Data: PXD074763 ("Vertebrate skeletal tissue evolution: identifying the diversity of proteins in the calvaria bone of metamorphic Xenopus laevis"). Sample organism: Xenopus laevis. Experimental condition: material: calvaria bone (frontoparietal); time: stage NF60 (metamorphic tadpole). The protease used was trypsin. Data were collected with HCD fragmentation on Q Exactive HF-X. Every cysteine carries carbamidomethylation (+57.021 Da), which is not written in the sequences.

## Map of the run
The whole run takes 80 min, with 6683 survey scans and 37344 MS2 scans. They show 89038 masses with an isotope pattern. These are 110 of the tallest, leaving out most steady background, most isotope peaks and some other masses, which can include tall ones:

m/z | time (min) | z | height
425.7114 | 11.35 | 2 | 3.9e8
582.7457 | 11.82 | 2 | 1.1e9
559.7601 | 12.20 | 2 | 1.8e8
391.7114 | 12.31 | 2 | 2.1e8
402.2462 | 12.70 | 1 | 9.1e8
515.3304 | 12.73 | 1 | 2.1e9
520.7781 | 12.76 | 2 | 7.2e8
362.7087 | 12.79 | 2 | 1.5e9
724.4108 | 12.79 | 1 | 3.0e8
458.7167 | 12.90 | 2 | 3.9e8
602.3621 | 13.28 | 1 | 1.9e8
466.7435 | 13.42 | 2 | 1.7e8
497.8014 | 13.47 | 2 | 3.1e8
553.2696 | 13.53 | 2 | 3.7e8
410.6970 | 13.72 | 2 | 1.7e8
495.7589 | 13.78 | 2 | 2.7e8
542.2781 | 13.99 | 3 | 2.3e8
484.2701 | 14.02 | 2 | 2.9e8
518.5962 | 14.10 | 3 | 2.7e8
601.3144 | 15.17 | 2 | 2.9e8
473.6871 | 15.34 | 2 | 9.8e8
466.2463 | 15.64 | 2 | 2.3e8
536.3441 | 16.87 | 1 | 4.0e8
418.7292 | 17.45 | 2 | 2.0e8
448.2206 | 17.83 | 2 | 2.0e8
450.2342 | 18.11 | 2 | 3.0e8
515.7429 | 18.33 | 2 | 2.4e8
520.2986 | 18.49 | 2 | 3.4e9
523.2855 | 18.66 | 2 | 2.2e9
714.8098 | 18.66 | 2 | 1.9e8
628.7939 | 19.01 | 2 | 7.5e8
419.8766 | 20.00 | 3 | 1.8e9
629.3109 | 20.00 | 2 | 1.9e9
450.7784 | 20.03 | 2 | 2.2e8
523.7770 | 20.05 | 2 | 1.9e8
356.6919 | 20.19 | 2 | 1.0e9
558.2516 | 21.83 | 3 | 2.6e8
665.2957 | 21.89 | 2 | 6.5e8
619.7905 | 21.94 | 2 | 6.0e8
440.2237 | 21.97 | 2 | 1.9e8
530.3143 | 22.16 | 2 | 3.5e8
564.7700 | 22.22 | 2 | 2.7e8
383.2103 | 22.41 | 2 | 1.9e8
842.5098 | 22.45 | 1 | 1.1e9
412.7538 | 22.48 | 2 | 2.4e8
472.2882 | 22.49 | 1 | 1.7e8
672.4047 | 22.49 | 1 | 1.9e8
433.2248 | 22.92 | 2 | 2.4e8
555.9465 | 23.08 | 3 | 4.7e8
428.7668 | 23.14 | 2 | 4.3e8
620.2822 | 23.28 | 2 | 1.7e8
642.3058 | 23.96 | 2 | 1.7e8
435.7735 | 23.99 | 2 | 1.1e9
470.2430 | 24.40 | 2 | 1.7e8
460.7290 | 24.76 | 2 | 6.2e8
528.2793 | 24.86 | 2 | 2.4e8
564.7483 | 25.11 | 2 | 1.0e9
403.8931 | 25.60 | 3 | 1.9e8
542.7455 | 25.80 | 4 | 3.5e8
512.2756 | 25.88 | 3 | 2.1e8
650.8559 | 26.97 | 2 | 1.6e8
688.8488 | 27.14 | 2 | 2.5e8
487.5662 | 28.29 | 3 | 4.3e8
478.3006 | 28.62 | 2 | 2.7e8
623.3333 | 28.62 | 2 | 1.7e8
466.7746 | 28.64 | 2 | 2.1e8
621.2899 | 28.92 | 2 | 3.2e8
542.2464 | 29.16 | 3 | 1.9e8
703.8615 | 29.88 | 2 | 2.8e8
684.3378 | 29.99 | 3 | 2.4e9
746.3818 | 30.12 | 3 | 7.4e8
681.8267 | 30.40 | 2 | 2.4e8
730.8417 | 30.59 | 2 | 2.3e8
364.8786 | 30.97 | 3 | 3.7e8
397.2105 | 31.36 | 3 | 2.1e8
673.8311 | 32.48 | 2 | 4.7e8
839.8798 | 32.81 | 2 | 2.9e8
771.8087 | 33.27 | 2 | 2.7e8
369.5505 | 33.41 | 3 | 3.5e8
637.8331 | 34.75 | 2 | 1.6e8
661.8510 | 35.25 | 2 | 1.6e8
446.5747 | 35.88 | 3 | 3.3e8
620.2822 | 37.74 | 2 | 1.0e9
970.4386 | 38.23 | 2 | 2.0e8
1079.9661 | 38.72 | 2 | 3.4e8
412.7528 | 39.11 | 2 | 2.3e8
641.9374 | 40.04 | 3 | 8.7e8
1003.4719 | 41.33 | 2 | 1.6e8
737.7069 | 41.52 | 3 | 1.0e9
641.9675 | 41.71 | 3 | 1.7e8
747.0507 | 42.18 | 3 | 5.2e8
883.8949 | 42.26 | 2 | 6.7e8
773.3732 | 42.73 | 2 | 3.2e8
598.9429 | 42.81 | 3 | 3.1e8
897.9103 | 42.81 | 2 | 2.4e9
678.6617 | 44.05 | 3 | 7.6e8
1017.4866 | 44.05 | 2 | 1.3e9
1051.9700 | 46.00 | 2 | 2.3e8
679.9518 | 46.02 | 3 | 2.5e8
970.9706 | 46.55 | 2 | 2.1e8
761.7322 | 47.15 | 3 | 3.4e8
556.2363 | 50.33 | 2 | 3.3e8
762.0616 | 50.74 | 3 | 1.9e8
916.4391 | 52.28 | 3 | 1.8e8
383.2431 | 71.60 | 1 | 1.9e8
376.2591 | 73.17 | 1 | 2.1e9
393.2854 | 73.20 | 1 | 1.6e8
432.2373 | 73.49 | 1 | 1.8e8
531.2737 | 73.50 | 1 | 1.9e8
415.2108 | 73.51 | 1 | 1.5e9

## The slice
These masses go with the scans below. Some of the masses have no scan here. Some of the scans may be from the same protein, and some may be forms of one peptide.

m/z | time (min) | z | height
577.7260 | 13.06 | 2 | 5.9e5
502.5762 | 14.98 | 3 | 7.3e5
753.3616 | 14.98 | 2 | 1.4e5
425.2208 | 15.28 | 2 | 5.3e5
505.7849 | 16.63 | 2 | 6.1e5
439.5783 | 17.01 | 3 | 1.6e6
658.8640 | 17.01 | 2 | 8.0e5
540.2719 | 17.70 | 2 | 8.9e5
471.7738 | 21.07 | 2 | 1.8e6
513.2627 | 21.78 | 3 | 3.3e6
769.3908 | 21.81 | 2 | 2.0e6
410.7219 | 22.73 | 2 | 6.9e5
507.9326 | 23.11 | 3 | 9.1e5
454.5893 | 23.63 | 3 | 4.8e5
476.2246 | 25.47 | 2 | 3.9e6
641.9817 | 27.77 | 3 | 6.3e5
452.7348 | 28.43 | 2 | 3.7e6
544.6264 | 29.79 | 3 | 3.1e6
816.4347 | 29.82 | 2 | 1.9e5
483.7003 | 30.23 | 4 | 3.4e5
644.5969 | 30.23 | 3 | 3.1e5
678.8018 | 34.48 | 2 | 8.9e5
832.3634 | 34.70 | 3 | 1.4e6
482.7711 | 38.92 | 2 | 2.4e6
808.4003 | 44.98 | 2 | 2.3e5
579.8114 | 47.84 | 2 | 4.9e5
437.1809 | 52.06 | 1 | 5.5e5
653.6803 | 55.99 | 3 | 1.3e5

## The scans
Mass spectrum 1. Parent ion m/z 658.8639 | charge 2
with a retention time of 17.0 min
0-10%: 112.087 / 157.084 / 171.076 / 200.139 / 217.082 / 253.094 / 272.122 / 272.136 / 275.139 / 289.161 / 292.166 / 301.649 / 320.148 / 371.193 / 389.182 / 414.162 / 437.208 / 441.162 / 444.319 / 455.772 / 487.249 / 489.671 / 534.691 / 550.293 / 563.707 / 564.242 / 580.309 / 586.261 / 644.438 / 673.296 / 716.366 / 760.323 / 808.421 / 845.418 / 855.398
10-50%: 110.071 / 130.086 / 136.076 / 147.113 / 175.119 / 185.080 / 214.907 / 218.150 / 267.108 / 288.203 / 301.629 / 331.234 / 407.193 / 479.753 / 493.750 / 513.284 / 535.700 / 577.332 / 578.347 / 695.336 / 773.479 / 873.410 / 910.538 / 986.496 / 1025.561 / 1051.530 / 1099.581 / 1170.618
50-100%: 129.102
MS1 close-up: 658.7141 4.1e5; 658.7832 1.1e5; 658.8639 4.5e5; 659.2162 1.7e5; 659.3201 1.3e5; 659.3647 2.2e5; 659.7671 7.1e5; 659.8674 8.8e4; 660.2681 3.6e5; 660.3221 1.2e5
Ranking:
  YKDHESIIIAK	very high, 99%
Marked peaks:
147.113	y1
218.150	y2
331.234	y3
444.319	y4
644.438	y6
773.479	y7
910.538	y8
455.772	y8(2+)
1025.561	y9
513.284	y9(2+)
577.332	y10(2+)
292.166	b2
407.193	b3
673.296	b5
760.323	b6
873.410	b7
437.208	b7(2+)
986.496	b8
493.750	b8(2+)
1099.581	b9
550.293	b9(2+)
1170.618	b10
129.102	y1-H2O
130.086	y1-NH3
200.139	y2-H2O
275.139	b2-NH3
389.182	b3-H2O
855.398	b7-H2O
845.418	a7
217.082	internal ES
253.094	internal DH
267.108	internal HE
110.071	H immonium
136.076	Y immonium

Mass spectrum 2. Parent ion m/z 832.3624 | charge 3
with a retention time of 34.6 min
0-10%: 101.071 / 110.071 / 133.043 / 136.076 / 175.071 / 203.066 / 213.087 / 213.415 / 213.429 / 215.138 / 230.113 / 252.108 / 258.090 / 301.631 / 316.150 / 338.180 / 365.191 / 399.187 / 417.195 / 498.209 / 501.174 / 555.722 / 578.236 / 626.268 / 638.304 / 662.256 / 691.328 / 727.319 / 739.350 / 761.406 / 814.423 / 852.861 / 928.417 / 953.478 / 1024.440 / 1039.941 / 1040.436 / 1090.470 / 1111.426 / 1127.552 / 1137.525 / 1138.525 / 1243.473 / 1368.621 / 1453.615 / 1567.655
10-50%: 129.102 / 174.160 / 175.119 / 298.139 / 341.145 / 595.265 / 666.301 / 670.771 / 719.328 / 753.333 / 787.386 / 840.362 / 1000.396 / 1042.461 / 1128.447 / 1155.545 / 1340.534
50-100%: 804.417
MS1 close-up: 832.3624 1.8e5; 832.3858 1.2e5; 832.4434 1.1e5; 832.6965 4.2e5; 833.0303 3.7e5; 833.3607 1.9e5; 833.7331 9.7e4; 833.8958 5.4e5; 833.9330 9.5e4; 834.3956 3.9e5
Ranking:
  DSLTTCIHNIPDQCSSAPCYR	very high, 99%
Marked peaks:
175.119	y1
338.180	y2
498.209	y3
595.265	y4
298.139	y4(2+)
666.301	y5
753.333	y6
840.362	y7
1000.396	y8
1128.447	y9
1243.473	y10
1340.534	y11
670.771	y11(2+)
1453.615	y12
727.319	y12(2+)
1567.655	y13
852.861	y14(2+)
1039.941	y17(2+)
1090.470	y18(2+)
203.066	b2
316.150	b3
417.195	b4
928.417	b8
1042.461	b9
1155.545	b10
578.236	y4-NH3
1111.426	y9-NH3
555.722	y9-H2O(2+)
662.256	y11-NH3(2+)
399.187	b4-H2O
1024.440	b9-H2O
1137.525	b10-H2O
1138.525	b10-NH3
175.071	a2
1127.552	a10
213.087	internal PD
215.138	internal LT
252.108	internal HN
258.090	internal PC
341.145	internal PDQ
365.191	internal IHN
501.174	internal PDQC
101.071	Q immonium
110.071	H immonium
133.043	C(cam) immonium
136.076	Y immonium
1040.436	y17(2+) iso1

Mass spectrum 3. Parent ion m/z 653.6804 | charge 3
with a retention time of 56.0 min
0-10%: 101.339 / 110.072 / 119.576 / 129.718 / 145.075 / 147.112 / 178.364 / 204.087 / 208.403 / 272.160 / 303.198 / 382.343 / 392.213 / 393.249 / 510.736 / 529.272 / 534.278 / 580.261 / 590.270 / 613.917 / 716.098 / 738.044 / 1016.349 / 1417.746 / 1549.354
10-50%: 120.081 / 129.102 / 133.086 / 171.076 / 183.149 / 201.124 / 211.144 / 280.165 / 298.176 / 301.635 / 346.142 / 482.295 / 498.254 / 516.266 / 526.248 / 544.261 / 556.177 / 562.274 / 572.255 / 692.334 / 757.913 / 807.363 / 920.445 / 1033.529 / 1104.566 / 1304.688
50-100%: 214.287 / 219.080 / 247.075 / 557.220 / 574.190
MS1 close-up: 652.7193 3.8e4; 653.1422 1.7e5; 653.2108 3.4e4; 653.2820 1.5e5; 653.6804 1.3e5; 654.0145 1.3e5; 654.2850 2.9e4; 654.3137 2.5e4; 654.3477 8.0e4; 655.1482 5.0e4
Ranking:
  DMVVPLSLALIDYHSSAK	very high, 99%
Marked peaks:
147.112	y1
392.213	y4
529.272	y5
692.334	y6
807.363	y7
920.445	y8
1033.529	y9
1104.566	y10
1304.688	y12
757.913	y14(2+)
247.075	b2
346.142	b3
129.102	y1-H2O
201.124	y2-NH3
219.080	a2
183.149	internal PL-CO
211.144	internal PL
272.160	internal SLA
280.165	internal PLS-H2O
298.176	internal PLS
482.295	internal PLSLA
110.072	H immonium

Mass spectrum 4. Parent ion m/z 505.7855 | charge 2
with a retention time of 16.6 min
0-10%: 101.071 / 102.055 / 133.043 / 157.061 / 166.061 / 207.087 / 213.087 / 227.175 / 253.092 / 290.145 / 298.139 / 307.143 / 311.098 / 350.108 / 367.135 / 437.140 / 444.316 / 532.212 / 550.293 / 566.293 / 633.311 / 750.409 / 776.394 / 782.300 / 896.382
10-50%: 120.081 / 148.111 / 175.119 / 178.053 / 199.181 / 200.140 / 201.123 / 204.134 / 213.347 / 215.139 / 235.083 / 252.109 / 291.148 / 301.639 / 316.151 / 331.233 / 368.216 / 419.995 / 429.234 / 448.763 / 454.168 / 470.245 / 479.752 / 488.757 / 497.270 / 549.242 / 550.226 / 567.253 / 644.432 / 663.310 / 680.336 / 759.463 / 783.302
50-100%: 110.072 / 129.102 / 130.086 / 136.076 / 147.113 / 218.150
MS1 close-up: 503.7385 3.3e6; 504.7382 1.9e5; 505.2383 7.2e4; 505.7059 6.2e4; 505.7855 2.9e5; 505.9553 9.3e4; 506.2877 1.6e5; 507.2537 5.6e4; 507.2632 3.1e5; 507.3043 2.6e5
Ranking:
  NHDSIIIAK	very high, 99%
Marked peaks:
147.113	y1
218.150	y2
331.233	y3
444.316	y4
644.432	y6
759.463	y7
448.763	y8(2+)
252.109	b2
367.135	b3
454.168	b4
567.253	b5
680.336	b6
129.102	y1-H2O
130.086	y1-NH3
200.140	y2-H2O
201.123	y2-NH3
235.083	b2-NH3
350.108	b3-NH3
437.140	b4-NH3
549.242	b5-H2O
550.226	b5-NH3
663.310	b6-NH3
776.394	b7-NH3
497.270	precursor-NH3(2+)
199.181	internal II-CO
227.175	internal II
253.092	internal HD
298.139	internal DSI-H2O
316.151	internal DSI
429.234	internal DSII
110.072	H immonium

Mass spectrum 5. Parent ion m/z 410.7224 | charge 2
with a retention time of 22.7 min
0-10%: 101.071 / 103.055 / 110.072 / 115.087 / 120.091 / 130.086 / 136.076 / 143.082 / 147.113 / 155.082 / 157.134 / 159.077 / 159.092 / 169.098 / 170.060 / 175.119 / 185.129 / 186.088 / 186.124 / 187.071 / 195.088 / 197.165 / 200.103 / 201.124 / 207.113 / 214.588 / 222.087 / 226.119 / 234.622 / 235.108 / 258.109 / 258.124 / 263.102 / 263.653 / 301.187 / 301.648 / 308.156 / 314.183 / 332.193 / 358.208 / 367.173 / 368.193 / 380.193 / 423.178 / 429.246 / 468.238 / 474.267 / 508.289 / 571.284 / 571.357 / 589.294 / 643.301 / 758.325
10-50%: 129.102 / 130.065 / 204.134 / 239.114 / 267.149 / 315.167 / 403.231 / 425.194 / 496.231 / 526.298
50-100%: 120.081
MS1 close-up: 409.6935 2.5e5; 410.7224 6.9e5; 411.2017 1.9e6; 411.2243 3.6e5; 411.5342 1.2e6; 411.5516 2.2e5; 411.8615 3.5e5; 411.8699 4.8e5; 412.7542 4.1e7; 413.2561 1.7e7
Ranking:
  FFPAGPGK	very high, 99%
Marked peaks:
147.113	y1
204.134	y2
301.187	y3
358.208	y4
429.246	y5
526.298	y6
263.653	y6(2+)
129.102	y1-H2O
130.086	y1-NH3
186.124	y2-H2O
267.149	a2
155.082	internal GP
169.098	internal PA
226.119	internal PAG
380.193	internal PAGPG
120.081	F immonium

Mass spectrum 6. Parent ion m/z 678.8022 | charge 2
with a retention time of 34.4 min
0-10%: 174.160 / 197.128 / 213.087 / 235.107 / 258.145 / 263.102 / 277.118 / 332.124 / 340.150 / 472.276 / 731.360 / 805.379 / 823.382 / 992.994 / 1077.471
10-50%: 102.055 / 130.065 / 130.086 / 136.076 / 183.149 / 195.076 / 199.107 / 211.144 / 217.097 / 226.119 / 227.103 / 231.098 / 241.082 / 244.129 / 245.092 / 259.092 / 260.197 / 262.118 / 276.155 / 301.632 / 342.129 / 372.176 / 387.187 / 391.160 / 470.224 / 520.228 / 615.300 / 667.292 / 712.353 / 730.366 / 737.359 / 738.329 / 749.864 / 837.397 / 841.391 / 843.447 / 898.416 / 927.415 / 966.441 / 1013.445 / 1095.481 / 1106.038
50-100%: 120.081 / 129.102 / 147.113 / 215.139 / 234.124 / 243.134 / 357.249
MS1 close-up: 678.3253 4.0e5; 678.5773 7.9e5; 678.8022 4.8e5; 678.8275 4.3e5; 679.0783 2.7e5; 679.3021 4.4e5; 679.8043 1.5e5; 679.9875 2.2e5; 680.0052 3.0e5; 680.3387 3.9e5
Ranking:
  NFEEVAFDEEK	very high, 99%
Marked peaks:
147.113	y1
276.155	y2
520.228	y4
667.292	y5
738.329	y6
837.397	y7
966.441	y8
1095.481	y9
262.118	b2
391.160	b3
129.102	y1-H2O
130.086	y1-NH3
258.145	y2-H2O
387.187	y3-H2O
1077.471	y9-H2O
245.092	b2-NH3
234.124	a2
102.055	E immonium
120.081	F immonium

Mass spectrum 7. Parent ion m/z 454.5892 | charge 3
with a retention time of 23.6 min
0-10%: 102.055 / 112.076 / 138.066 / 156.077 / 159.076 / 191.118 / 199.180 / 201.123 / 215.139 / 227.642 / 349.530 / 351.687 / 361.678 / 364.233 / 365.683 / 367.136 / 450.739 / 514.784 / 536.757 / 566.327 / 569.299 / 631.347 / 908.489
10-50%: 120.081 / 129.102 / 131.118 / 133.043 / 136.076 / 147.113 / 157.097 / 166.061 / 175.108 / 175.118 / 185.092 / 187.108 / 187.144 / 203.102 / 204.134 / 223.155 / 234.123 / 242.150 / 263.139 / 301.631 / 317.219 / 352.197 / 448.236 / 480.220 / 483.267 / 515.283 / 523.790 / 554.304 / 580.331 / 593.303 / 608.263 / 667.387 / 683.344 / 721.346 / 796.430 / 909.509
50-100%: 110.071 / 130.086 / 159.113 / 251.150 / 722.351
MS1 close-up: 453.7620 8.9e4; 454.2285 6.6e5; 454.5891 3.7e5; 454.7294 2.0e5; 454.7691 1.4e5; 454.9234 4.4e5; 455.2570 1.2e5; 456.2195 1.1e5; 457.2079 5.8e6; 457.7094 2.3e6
Ranking:
  TTLHLLNDHLGK	very high, 99%
Marked peaks:
147.113	y1
204.134	y2
317.219	y3
159.113	y3(2+)
227.642	y4(2+)
569.299	y5
683.344	y6
796.430	y7
909.509	y8
523.790	y9(2+)
349.530	y9(3+)
580.331	y10(2+)
203.102	b2
566.327	b5
908.489	b8
129.102	y1-H2O
130.086	y1-NH3
187.108	y2-NH3
514.784	y9-H2O(2+)
185.092	b2-H2O
175.108	a2
187.144	internal TL-CO
215.139	internal TL
223.155	internal LH-CO
251.150	internal LH
352.197	internal TLH
364.233	internal LHL
367.136	internal NDH
480.220	internal LNDH
110.071	H immonium

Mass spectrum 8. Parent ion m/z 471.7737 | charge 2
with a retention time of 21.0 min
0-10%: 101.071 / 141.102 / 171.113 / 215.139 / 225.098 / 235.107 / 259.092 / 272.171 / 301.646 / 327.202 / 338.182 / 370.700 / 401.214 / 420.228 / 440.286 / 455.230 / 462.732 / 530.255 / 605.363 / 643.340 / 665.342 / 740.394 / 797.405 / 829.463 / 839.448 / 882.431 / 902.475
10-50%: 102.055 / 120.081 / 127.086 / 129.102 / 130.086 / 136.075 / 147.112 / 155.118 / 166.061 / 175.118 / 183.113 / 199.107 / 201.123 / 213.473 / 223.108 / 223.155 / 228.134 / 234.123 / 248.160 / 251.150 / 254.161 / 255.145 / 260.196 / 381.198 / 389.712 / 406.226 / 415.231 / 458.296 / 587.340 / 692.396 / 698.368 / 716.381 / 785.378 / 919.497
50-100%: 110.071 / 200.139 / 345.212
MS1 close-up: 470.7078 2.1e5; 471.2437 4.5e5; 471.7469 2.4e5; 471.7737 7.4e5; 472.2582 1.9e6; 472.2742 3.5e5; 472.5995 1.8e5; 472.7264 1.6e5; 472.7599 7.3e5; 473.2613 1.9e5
Ranking:
  IHSFPTLK	very high, 99%
Marked peaks:
147.112	y1
260.196	y2
458.296	y4
605.363	y5
692.396	y6
415.231	y7(2+)
251.150	b2
338.182	b3
129.102	y1-H2O
130.086	y1-NH3
440.286	y4-H2O
406.226	y7-H2O(2+)
234.123	b4-H2O(2+)
665.342	b6-H2O
389.712	b7-H2O(2+)
223.155	a2
110.071	H immonium
120.081	F immonium

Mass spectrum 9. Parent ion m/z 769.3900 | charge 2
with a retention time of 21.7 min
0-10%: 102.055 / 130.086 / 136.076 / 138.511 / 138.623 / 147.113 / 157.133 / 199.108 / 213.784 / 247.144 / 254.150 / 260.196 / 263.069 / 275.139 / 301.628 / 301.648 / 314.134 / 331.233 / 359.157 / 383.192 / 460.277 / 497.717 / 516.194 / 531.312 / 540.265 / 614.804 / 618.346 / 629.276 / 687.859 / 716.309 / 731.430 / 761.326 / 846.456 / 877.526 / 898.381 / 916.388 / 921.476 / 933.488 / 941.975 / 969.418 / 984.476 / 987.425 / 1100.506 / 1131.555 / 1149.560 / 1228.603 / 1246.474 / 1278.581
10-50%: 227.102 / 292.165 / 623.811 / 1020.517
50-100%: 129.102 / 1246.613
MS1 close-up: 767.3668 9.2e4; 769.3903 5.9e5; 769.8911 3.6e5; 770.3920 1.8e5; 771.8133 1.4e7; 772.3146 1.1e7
Ranking:
  YKPESSDLSAEAIK	very high, 99%
Marked peaks:
147.113	y1
260.196	y2
331.233	y3
460.277	y4
531.312	y5
618.346	y6
731.430	y7
846.456	y8
933.488	y9
1020.517	y10
1149.560	y11
1246.613	y12
623.811	y12(2+)
687.859	y13(2+)
292.165	b2
1278.581	b12
129.102	y1-H2O
130.086	y1-NH3
1131.555	y11-H2O
1228.603	y12-H2O
614.804	y12-H2O(2+)
275.139	b2-NH3
199.108	internal PE-CO
227.102	internal PE
314.134	internal PES
359.157	internal SAEA
516.194	internal PESSD
629.276	internal PESSDL
102.055	E immonium
136.076	Y immonium

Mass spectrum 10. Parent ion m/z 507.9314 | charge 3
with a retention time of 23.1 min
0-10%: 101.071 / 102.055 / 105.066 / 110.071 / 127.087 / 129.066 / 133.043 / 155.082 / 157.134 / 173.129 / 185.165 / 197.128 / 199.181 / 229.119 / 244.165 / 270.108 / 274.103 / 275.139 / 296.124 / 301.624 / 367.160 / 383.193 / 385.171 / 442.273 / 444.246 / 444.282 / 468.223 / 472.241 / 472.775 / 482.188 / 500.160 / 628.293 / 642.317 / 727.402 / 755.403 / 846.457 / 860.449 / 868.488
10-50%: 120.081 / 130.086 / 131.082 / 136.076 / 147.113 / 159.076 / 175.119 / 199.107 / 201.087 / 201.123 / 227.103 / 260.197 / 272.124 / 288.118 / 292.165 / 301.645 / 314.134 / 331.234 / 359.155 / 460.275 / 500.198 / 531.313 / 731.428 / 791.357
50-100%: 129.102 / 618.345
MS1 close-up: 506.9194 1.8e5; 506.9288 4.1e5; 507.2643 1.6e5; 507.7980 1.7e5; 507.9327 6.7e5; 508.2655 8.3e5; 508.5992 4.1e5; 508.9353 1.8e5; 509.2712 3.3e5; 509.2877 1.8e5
Ranking:
  YKPESADLSAEAIK	very high, 99%
Marked peaks:
147.113	y1
260.197	y2
331.234	y3
460.275	y4
531.313	y5
618.345	y6
731.428	y7
846.457	y8
292.165	b2
791.357	b7
129.102	y1-H2O
130.086	y1-NH3
275.139	b2-NH3
270.108	internal ESA-H2O
272.124	internal AEA
274.103	internal SAD
288.118	internal ESA
296.124	internal PES-H2O
314.134	internal PES
359.155	internal SAEA
385.171	internal PESA
500.198	internal PESAD
102.055	E immonium
136.076	Y immonium

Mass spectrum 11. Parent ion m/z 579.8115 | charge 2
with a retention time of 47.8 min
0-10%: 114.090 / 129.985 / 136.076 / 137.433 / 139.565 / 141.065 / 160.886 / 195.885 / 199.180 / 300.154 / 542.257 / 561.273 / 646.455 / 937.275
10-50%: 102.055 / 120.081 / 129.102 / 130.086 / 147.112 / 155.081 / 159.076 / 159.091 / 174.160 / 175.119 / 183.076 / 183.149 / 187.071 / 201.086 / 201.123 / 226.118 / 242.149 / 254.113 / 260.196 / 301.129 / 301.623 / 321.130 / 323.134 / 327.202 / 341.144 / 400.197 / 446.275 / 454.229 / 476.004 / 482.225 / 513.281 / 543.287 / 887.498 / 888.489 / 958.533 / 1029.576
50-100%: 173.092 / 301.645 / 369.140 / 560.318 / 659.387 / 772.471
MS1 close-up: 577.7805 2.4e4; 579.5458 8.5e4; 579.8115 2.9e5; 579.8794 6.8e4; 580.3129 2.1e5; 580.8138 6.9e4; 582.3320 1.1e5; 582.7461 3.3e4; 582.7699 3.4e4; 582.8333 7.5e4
Ranking:
  EAADIVNWLK	very high, 99%
Marked peaks:
147.112	y1
260.196	y2
446.275	y3
560.318	y4
659.387	y5
772.471	y6
887.498	y7
958.533	y8
1029.576	y9
201.086	b2
129.102	y1-H2O
130.086	y1-NH3
543.287	y4-NH3
183.076	b2-H2O
254.113	b3-H2O
369.140	b4-H2O
482.225	b5-H2O
102.055	a1
173.092	a2
159.076	internal AD-CO
187.071	internal AD
300.154	internal ADI
301.129	internal NW
327.202	internal IVN
400.197	internal VNW
513.281	internal IVNW
159.091	W immonium

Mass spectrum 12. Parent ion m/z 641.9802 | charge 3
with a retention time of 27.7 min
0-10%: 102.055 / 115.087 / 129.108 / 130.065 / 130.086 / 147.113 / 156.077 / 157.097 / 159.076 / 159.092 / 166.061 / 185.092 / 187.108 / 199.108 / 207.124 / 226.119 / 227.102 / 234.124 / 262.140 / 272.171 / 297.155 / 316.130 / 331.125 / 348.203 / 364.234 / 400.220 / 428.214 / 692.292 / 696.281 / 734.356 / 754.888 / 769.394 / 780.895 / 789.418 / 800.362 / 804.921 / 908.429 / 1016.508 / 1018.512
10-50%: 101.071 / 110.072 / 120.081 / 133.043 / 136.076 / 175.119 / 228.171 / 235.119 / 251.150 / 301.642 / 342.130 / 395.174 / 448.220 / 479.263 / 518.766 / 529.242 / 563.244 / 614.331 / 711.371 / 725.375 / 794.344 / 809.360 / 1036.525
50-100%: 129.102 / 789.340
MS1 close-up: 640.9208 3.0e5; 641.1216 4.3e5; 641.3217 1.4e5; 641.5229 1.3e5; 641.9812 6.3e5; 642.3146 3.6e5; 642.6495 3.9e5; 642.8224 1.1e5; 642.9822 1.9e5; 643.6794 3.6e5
Ranking:
  VKPHLMSQDVPEDWDK	very high, 99%
Marked peaks:
147.113	y1
262.140	y2
448.220	y3
563.244	y4
692.292	y5
789.340	y6
395.174	y6(2+)
800.362	y13(2+)
228.171	b2
1036.525	b9
518.766	b9(2+)
129.102	y1-H2O
130.086	y1-NH3
1018.512	b9-H2O
331.125	internal SQD
342.130	internal PED
348.203	internal PHL
101.071	Q immonium
102.055	E immonium
110.072	H immonium
159.092	W immonium

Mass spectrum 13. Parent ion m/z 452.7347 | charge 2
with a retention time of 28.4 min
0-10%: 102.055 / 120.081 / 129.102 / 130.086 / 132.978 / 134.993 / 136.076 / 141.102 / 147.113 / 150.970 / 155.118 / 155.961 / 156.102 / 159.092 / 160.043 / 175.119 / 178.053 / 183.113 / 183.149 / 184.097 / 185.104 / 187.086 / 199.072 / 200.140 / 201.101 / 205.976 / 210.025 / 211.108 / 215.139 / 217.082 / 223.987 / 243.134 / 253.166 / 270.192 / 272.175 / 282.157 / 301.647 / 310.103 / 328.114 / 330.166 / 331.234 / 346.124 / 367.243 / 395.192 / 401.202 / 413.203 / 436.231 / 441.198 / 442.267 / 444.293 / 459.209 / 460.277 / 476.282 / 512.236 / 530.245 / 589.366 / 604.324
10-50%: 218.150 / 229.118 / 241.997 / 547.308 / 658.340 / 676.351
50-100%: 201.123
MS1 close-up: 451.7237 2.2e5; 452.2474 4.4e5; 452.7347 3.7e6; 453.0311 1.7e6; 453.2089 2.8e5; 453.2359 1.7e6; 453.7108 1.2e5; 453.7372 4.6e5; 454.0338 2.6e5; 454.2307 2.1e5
Ranking:
  DLESELAK	very high, 99%
Marked peaks:
147.113	y1
218.150	y2
331.234	y3
460.277	y4
547.308	y5
676.351	y6
229.118	b2
129.102	y1-H2O
130.086	y1-NH3
200.140	y2-H2O
442.267	y4-H2O
658.340	y6-H2O
211.108	b2-H2O
201.123	a2
330.166	a3
199.072	internal ES-H2O
215.139	internal LE-CO
217.082	internal ES
243.134	internal LE
328.114	internal ESE-H2O
346.124	internal ESE
401.202	internal SELA
459.209	internal LESE
102.055	E immonium

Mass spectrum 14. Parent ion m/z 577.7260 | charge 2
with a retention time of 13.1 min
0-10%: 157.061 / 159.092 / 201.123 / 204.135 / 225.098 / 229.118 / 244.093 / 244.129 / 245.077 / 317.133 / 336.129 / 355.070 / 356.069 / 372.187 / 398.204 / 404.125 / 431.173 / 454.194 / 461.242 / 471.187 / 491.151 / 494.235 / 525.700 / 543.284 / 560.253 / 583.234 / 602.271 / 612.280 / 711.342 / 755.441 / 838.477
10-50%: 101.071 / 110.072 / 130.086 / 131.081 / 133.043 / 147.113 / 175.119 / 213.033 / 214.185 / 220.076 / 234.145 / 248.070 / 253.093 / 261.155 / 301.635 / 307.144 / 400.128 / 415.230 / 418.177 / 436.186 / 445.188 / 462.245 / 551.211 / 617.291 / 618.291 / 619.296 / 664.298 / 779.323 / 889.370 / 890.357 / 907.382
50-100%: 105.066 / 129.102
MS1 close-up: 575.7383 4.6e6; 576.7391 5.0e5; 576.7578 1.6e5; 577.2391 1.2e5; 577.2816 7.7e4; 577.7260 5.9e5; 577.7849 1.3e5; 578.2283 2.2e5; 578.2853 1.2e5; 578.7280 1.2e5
Ranking:
  SCQDIDECK	very high, 99%
Marked peaks:
147.113	y1
307.144	y2
436.186	y3
551.211	y4
664.298	y5
779.323	y6
907.382	y7
454.194	y7(2+)
248.070	b2
491.151	b4
129.102	y1-H2O
130.086	y1-NH3
418.177	y3-H2O
889.370	y7-H2O
890.357	y7-NH3
445.188	y7-H2O(2+)
525.700	y8-NH3(2+)
220.076	a2
404.125	internal CQD
101.071	Q immonium
133.043	C(cam) immonium

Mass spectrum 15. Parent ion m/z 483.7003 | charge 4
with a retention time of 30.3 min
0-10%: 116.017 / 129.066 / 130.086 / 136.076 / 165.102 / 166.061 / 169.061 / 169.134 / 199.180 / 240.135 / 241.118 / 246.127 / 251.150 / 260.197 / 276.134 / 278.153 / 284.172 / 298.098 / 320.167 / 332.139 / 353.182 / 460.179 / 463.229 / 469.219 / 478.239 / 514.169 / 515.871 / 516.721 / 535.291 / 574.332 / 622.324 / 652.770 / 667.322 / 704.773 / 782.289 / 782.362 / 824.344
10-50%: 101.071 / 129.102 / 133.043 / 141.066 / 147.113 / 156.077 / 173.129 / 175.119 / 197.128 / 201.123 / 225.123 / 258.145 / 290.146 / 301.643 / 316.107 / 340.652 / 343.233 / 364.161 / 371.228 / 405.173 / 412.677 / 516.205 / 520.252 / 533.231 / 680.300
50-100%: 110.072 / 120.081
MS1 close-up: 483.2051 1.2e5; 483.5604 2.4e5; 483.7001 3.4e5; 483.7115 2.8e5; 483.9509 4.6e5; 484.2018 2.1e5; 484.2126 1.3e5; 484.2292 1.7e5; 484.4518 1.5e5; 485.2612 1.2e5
Ranking:
  EGSLHCTDLHGDFFCH	high, 90%
Marked peaks:
156.077	y1
316.107	y2
782.289	y6
460.179	y7(2+)
516.721	y8(2+)
704.773	y11(2+)
515.871	y12(3+)
298.098	y2-H2O
169.061	b2-H2O
652.770	b12-H2O(2+)
240.135	internal GSL-H2O
258.145	internal GSL
514.169	internal HCTD
110.072	H immonium
120.081	F immonium
133.043	C(cam) immonium

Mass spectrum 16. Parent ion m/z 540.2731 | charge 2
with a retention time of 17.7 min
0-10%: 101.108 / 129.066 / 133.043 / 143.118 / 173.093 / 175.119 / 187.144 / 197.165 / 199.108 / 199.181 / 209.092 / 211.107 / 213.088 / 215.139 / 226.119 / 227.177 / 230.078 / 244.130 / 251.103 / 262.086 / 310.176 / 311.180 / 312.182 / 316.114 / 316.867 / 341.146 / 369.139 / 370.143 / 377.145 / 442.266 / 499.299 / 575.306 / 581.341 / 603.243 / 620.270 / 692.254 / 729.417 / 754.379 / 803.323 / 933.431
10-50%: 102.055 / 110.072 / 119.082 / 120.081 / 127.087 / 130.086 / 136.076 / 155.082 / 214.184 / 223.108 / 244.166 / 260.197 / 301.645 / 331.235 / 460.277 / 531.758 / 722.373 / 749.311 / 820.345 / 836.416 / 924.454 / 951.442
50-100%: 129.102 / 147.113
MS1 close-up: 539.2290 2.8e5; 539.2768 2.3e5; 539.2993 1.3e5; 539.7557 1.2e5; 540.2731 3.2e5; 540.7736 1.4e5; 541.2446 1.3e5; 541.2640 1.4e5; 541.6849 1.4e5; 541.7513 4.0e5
Ranking:
  KDNFDEALK	very high, 99%
Marked peaks:
147.113	y1
260.197	y2
331.235	y3
460.277	y4
575.306	y5
722.373	y6
836.416	y7
951.442	y8
244.130	b2
620.270	b5
749.311	b6
820.345	b7
933.431	b8
129.102	y1-H2O
130.086	y1-NH3
442.266	y4-H2O
226.119	b2-H2O
341.146	b3-NH3
603.243	b5-NH3
803.323	b7-NH3
101.108	a1
531.758	precursor-NH3(2+)
230.078	internal DN
316.114	internal DEA
377.145	internal DNF
102.055	E immonium
120.081	F immonium

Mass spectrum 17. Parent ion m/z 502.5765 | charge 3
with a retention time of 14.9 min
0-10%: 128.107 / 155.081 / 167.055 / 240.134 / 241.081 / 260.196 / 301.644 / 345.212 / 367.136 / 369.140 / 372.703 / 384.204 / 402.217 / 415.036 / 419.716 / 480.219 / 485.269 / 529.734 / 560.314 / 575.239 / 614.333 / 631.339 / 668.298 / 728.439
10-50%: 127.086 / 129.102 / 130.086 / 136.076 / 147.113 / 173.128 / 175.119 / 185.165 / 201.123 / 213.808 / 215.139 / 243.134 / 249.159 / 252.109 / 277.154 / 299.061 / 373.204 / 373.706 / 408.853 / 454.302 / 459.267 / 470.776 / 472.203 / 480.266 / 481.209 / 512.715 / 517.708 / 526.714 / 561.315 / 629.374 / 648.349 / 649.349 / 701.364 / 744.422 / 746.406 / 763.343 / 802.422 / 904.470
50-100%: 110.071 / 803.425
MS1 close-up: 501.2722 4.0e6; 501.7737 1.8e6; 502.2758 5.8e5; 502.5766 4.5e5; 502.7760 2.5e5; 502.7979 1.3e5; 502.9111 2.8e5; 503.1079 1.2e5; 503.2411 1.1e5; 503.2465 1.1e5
Ranking:
  HNDITSHSCPPIK	very high, 99%
Marked peaks:
147.113	y1
260.196	y2
454.302	y4
614.333	y5
701.364	y6
419.716	y7(2+)
252.109	b2
367.136	b3
480.219	b4
668.298	b6
526.714	b9(2+)
575.239	b10(2+)
129.102	y1-H2O
130.086	y1-NH3
517.708	b9-H2O(2+)
110.071	H immonium

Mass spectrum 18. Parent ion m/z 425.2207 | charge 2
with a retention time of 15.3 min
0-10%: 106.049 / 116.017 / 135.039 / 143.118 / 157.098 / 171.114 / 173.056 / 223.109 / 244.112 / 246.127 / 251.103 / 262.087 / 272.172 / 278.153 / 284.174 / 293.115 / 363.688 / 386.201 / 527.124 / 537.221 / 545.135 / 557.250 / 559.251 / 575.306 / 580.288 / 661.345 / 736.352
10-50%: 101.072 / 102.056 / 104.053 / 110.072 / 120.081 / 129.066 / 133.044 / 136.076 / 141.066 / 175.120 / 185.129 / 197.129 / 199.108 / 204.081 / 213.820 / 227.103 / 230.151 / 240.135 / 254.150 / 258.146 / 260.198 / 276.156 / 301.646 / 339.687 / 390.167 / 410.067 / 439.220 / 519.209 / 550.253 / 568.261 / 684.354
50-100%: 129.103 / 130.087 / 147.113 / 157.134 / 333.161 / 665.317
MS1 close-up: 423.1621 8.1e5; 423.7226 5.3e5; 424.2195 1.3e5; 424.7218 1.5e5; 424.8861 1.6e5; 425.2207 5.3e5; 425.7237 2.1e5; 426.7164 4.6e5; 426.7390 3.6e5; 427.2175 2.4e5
Ranking:
  LAPEYEK	very high, 98%
Marked peaks:
147.113	y1
276.156	y2
439.220	y3
568.261	y4
665.317	y5
333.161	y5(2+)
736.352	y6
185.129	b2
129.103	y1-H2O
130.087	y1-NH3
258.146	y2-H2O
550.253	y4-H2O
157.134	a2
199.108	internal PE-CO
227.103	internal PE
293.115	internal EY
390.167	internal PEY
519.209	internal PEYE
102.056	E immonium
136.076	Y immonium

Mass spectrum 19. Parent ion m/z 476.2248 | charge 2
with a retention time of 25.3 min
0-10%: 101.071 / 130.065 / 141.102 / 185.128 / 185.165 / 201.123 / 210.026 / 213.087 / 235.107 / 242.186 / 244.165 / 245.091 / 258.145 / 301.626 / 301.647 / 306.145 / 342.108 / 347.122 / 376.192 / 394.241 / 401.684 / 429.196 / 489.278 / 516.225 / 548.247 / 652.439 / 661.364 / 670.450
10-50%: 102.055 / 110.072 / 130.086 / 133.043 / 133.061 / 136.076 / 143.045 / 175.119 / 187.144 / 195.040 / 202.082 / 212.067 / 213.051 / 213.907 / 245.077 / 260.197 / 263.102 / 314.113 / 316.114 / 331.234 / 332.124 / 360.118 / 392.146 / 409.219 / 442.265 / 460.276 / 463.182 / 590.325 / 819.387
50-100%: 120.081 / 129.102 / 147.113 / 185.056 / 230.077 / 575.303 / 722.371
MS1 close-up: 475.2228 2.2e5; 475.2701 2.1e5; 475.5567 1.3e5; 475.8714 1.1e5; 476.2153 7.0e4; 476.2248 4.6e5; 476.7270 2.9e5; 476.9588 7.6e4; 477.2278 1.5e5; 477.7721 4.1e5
Against scan 16, this peptide measures about 128.10 Da lighter. Recurring here: scan 16's y1, y2, y3, y4, y5 and y6.
Ranking:
  DNFDEALK	very high, 99%
Marked peaks:
147.113	y1
260.197	y2
331.234	y3
460.276	y4
575.303	y5
722.371	y6
230.077	b2
129.102	y1-H2O
130.086	y1-NH3
242.186	y2-H2O
442.265	y4-H2O
819.387	y7-NH3
212.067	b2-H2O
213.051	b2-NH3
360.118	b3-NH3
202.082	a2
185.128	internal AL
235.107	internal FD-CO
245.077	internal DE
263.102	internal FD
316.114	internal DEA
392.146	internal FDE
429.196	internal DEAL
463.182	internal FDEA
102.055	E immonium
120.081	F immonium

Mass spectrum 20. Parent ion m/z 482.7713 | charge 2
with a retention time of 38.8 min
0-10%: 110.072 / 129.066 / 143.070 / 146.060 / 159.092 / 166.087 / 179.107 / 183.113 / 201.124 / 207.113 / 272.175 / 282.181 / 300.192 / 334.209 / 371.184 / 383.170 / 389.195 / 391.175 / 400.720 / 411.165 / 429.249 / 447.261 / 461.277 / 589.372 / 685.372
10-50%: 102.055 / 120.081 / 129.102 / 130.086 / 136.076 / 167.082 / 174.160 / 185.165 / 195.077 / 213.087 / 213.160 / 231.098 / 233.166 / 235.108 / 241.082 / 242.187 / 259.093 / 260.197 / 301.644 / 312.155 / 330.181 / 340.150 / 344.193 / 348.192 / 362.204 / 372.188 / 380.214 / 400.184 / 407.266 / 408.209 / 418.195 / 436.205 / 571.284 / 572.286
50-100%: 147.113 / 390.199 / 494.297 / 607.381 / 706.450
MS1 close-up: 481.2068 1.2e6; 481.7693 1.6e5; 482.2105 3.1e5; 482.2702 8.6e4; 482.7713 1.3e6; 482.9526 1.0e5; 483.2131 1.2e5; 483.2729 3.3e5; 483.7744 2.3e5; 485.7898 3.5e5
Ranking:
  EEVLSFIK	very high, 99%
Marked peaks:
147.113	y1
260.197	y2
407.266	y3
494.297	y4
607.381	y5
706.450	y6
259.093	b2
129.102	y1-H2O
130.086	y1-NH3
242.187	y2-H2O
589.372	y5-H2O
241.082	b2-H2O
340.150	b3-H2O
102.055	a1
231.098	a2
183.113	internal LS-H2O
185.165	internal VL-CO
201.124	internal LS
207.113	internal SF-CO
213.160	internal VL
235.108	internal SF
282.181	internal VLS-H2O
300.192	internal VLS
330.181	internal LSF-H2O
348.192	internal LSF
447.261	internal VLSF
461.277	internal LSFI
120.081	F immonium

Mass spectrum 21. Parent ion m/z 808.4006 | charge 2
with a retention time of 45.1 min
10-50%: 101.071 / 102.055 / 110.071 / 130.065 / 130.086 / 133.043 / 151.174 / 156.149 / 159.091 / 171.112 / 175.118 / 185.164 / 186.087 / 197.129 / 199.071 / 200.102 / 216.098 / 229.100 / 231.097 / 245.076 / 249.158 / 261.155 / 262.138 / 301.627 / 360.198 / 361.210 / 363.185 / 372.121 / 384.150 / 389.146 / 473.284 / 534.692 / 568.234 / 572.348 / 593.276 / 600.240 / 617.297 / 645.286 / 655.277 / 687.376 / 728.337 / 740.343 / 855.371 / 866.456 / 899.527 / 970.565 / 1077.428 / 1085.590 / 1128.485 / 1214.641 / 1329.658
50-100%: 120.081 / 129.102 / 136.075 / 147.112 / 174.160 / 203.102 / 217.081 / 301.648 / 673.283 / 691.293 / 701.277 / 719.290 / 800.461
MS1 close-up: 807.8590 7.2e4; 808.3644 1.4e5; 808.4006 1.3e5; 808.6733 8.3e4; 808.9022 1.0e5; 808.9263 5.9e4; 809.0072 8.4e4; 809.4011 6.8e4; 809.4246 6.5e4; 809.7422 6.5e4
Ranking:
  GAGTDEDAVIDVIANR	very high, 99%
Marked peaks:
175.118	y1
360.198	y3
473.284	y4
572.348	y5
687.376	y6
800.461	y7
899.527	y8
970.565	y9
1085.590	y10
1214.641	y11
1329.658	y12
186.087	b3
384.150	b5-H2O
101.071	a2
102.055	E immonium

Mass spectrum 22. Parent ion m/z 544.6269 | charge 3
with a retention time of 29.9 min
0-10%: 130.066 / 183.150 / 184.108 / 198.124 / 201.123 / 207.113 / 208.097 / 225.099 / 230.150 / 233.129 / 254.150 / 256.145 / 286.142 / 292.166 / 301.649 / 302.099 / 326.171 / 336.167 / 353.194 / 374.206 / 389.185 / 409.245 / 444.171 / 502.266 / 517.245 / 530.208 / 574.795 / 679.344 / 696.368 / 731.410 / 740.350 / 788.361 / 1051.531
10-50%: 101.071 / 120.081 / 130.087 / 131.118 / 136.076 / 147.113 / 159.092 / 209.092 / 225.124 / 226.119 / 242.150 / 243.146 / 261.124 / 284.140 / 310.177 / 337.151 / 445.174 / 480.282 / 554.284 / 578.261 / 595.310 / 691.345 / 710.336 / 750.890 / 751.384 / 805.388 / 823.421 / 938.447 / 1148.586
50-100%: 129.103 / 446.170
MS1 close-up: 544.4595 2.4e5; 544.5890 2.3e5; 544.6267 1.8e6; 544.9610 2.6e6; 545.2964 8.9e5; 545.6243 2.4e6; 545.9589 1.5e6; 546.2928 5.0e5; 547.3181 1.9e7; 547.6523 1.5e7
Ranking:
  IQNKPLDLDDAVYK	very high, 99%
Marked peaks:
147.113	y1
310.177	y2
409.245	y3
480.282	y4
595.310	y5
710.336	y6
823.421	y7
938.447	y8
1051.531	y9
1148.586	y10
574.795	y10(2+)
242.150	b2
129.103	y1-H2O
130.087	y1-NH3
292.166	y2-H2O
750.890	y13-H2O(2+)
751.384	y13-NH3(2+)
225.124	b2-NH3
286.142	internal DAV
302.099	internal DDA
326.171	internal PLD
554.284	internal PLDLD
101.071	Q immonium
136.076	Y immonium
Looks chimeric with: TKPYIQVNIGDQMK, 3+, precursor 545.62. Ions: b2 230.150, y5 578.261, y6 691.345, b6 731.410, y7 805.388

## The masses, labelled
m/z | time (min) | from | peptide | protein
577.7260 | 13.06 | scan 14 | SCQDIDECK | gas6.S
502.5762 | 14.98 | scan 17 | HNDITSHSCPPIK | gas6.S
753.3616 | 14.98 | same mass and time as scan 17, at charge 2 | HNDITSHSCPPIK | gas6.S
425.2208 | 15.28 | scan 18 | LAPEYEK | P4hb
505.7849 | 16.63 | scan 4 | NHDSIIIAK | a variant or close relative of P4hb
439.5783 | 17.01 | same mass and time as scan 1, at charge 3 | YKDHESIIIAK | P4hb
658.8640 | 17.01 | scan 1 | YKDHESIIIAK | P4hb
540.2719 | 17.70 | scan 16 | KDNFDEALK | P4hb
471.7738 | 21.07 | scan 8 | IHSFPTLK | P4hb
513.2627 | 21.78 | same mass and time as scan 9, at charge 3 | YKPESSDLSAEAIK | P4hb
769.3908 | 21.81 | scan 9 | YKPESSDLSAEAIK | P4hb
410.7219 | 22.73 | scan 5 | FFPAGPGK | P4hb
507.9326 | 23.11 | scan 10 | YKPESADLSAEAIK | a variant or close relative of P4hb
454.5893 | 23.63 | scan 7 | TTLHLLNDHLGK | gas6.S
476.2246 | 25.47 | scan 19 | DNFDEALK | P4hb
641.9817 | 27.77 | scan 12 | VKPHLMSQDVPEDWDK | P4hb
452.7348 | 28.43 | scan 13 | DLESELAK | P4hb
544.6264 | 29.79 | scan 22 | IQNKPLDLDDAVYK | gas6.S
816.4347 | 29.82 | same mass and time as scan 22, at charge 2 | IQNKPLDLDDAVYK | gas6.S
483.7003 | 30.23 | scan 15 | EGSLHCTDLHGDFFCH | gas6.S
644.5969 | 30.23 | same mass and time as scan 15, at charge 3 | EGSLHCTDLHGDFFCH | gas6.S
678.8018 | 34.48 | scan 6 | NFEEVAFDEEK | a variant or close relative of P4hb
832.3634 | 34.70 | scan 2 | DSLTTCIHNIPDQCSSAPCYR | gas6.S
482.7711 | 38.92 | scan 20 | EEVLSFIK | P4hb
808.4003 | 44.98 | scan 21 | GAGTDEDAVIDVIANR | anxa4.S
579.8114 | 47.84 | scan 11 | EAADIVNWLK | a variant or close relative of P4hb
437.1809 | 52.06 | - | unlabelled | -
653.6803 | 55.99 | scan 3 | DMVVPLSLALIDYHSSAK | gas6.S

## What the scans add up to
- Scans 1, 4, 5, 6, 8, 9, 10, 11, 12, 13, 16, 18, 19 and 20: 14 peptides of Protein disulfide-isomerase (P4hb, Q7ZTJ5) or of its close relatives.
- Scans 2, 3, 7, 14, 15, 17 and 22: 7 peptides of Growth arrest-specific protein 6 (gas6.S, A0A974HW14). These scans cover residues 101-137, 230-238, 523-540, 598-609 and 640-666 of its 669 residues.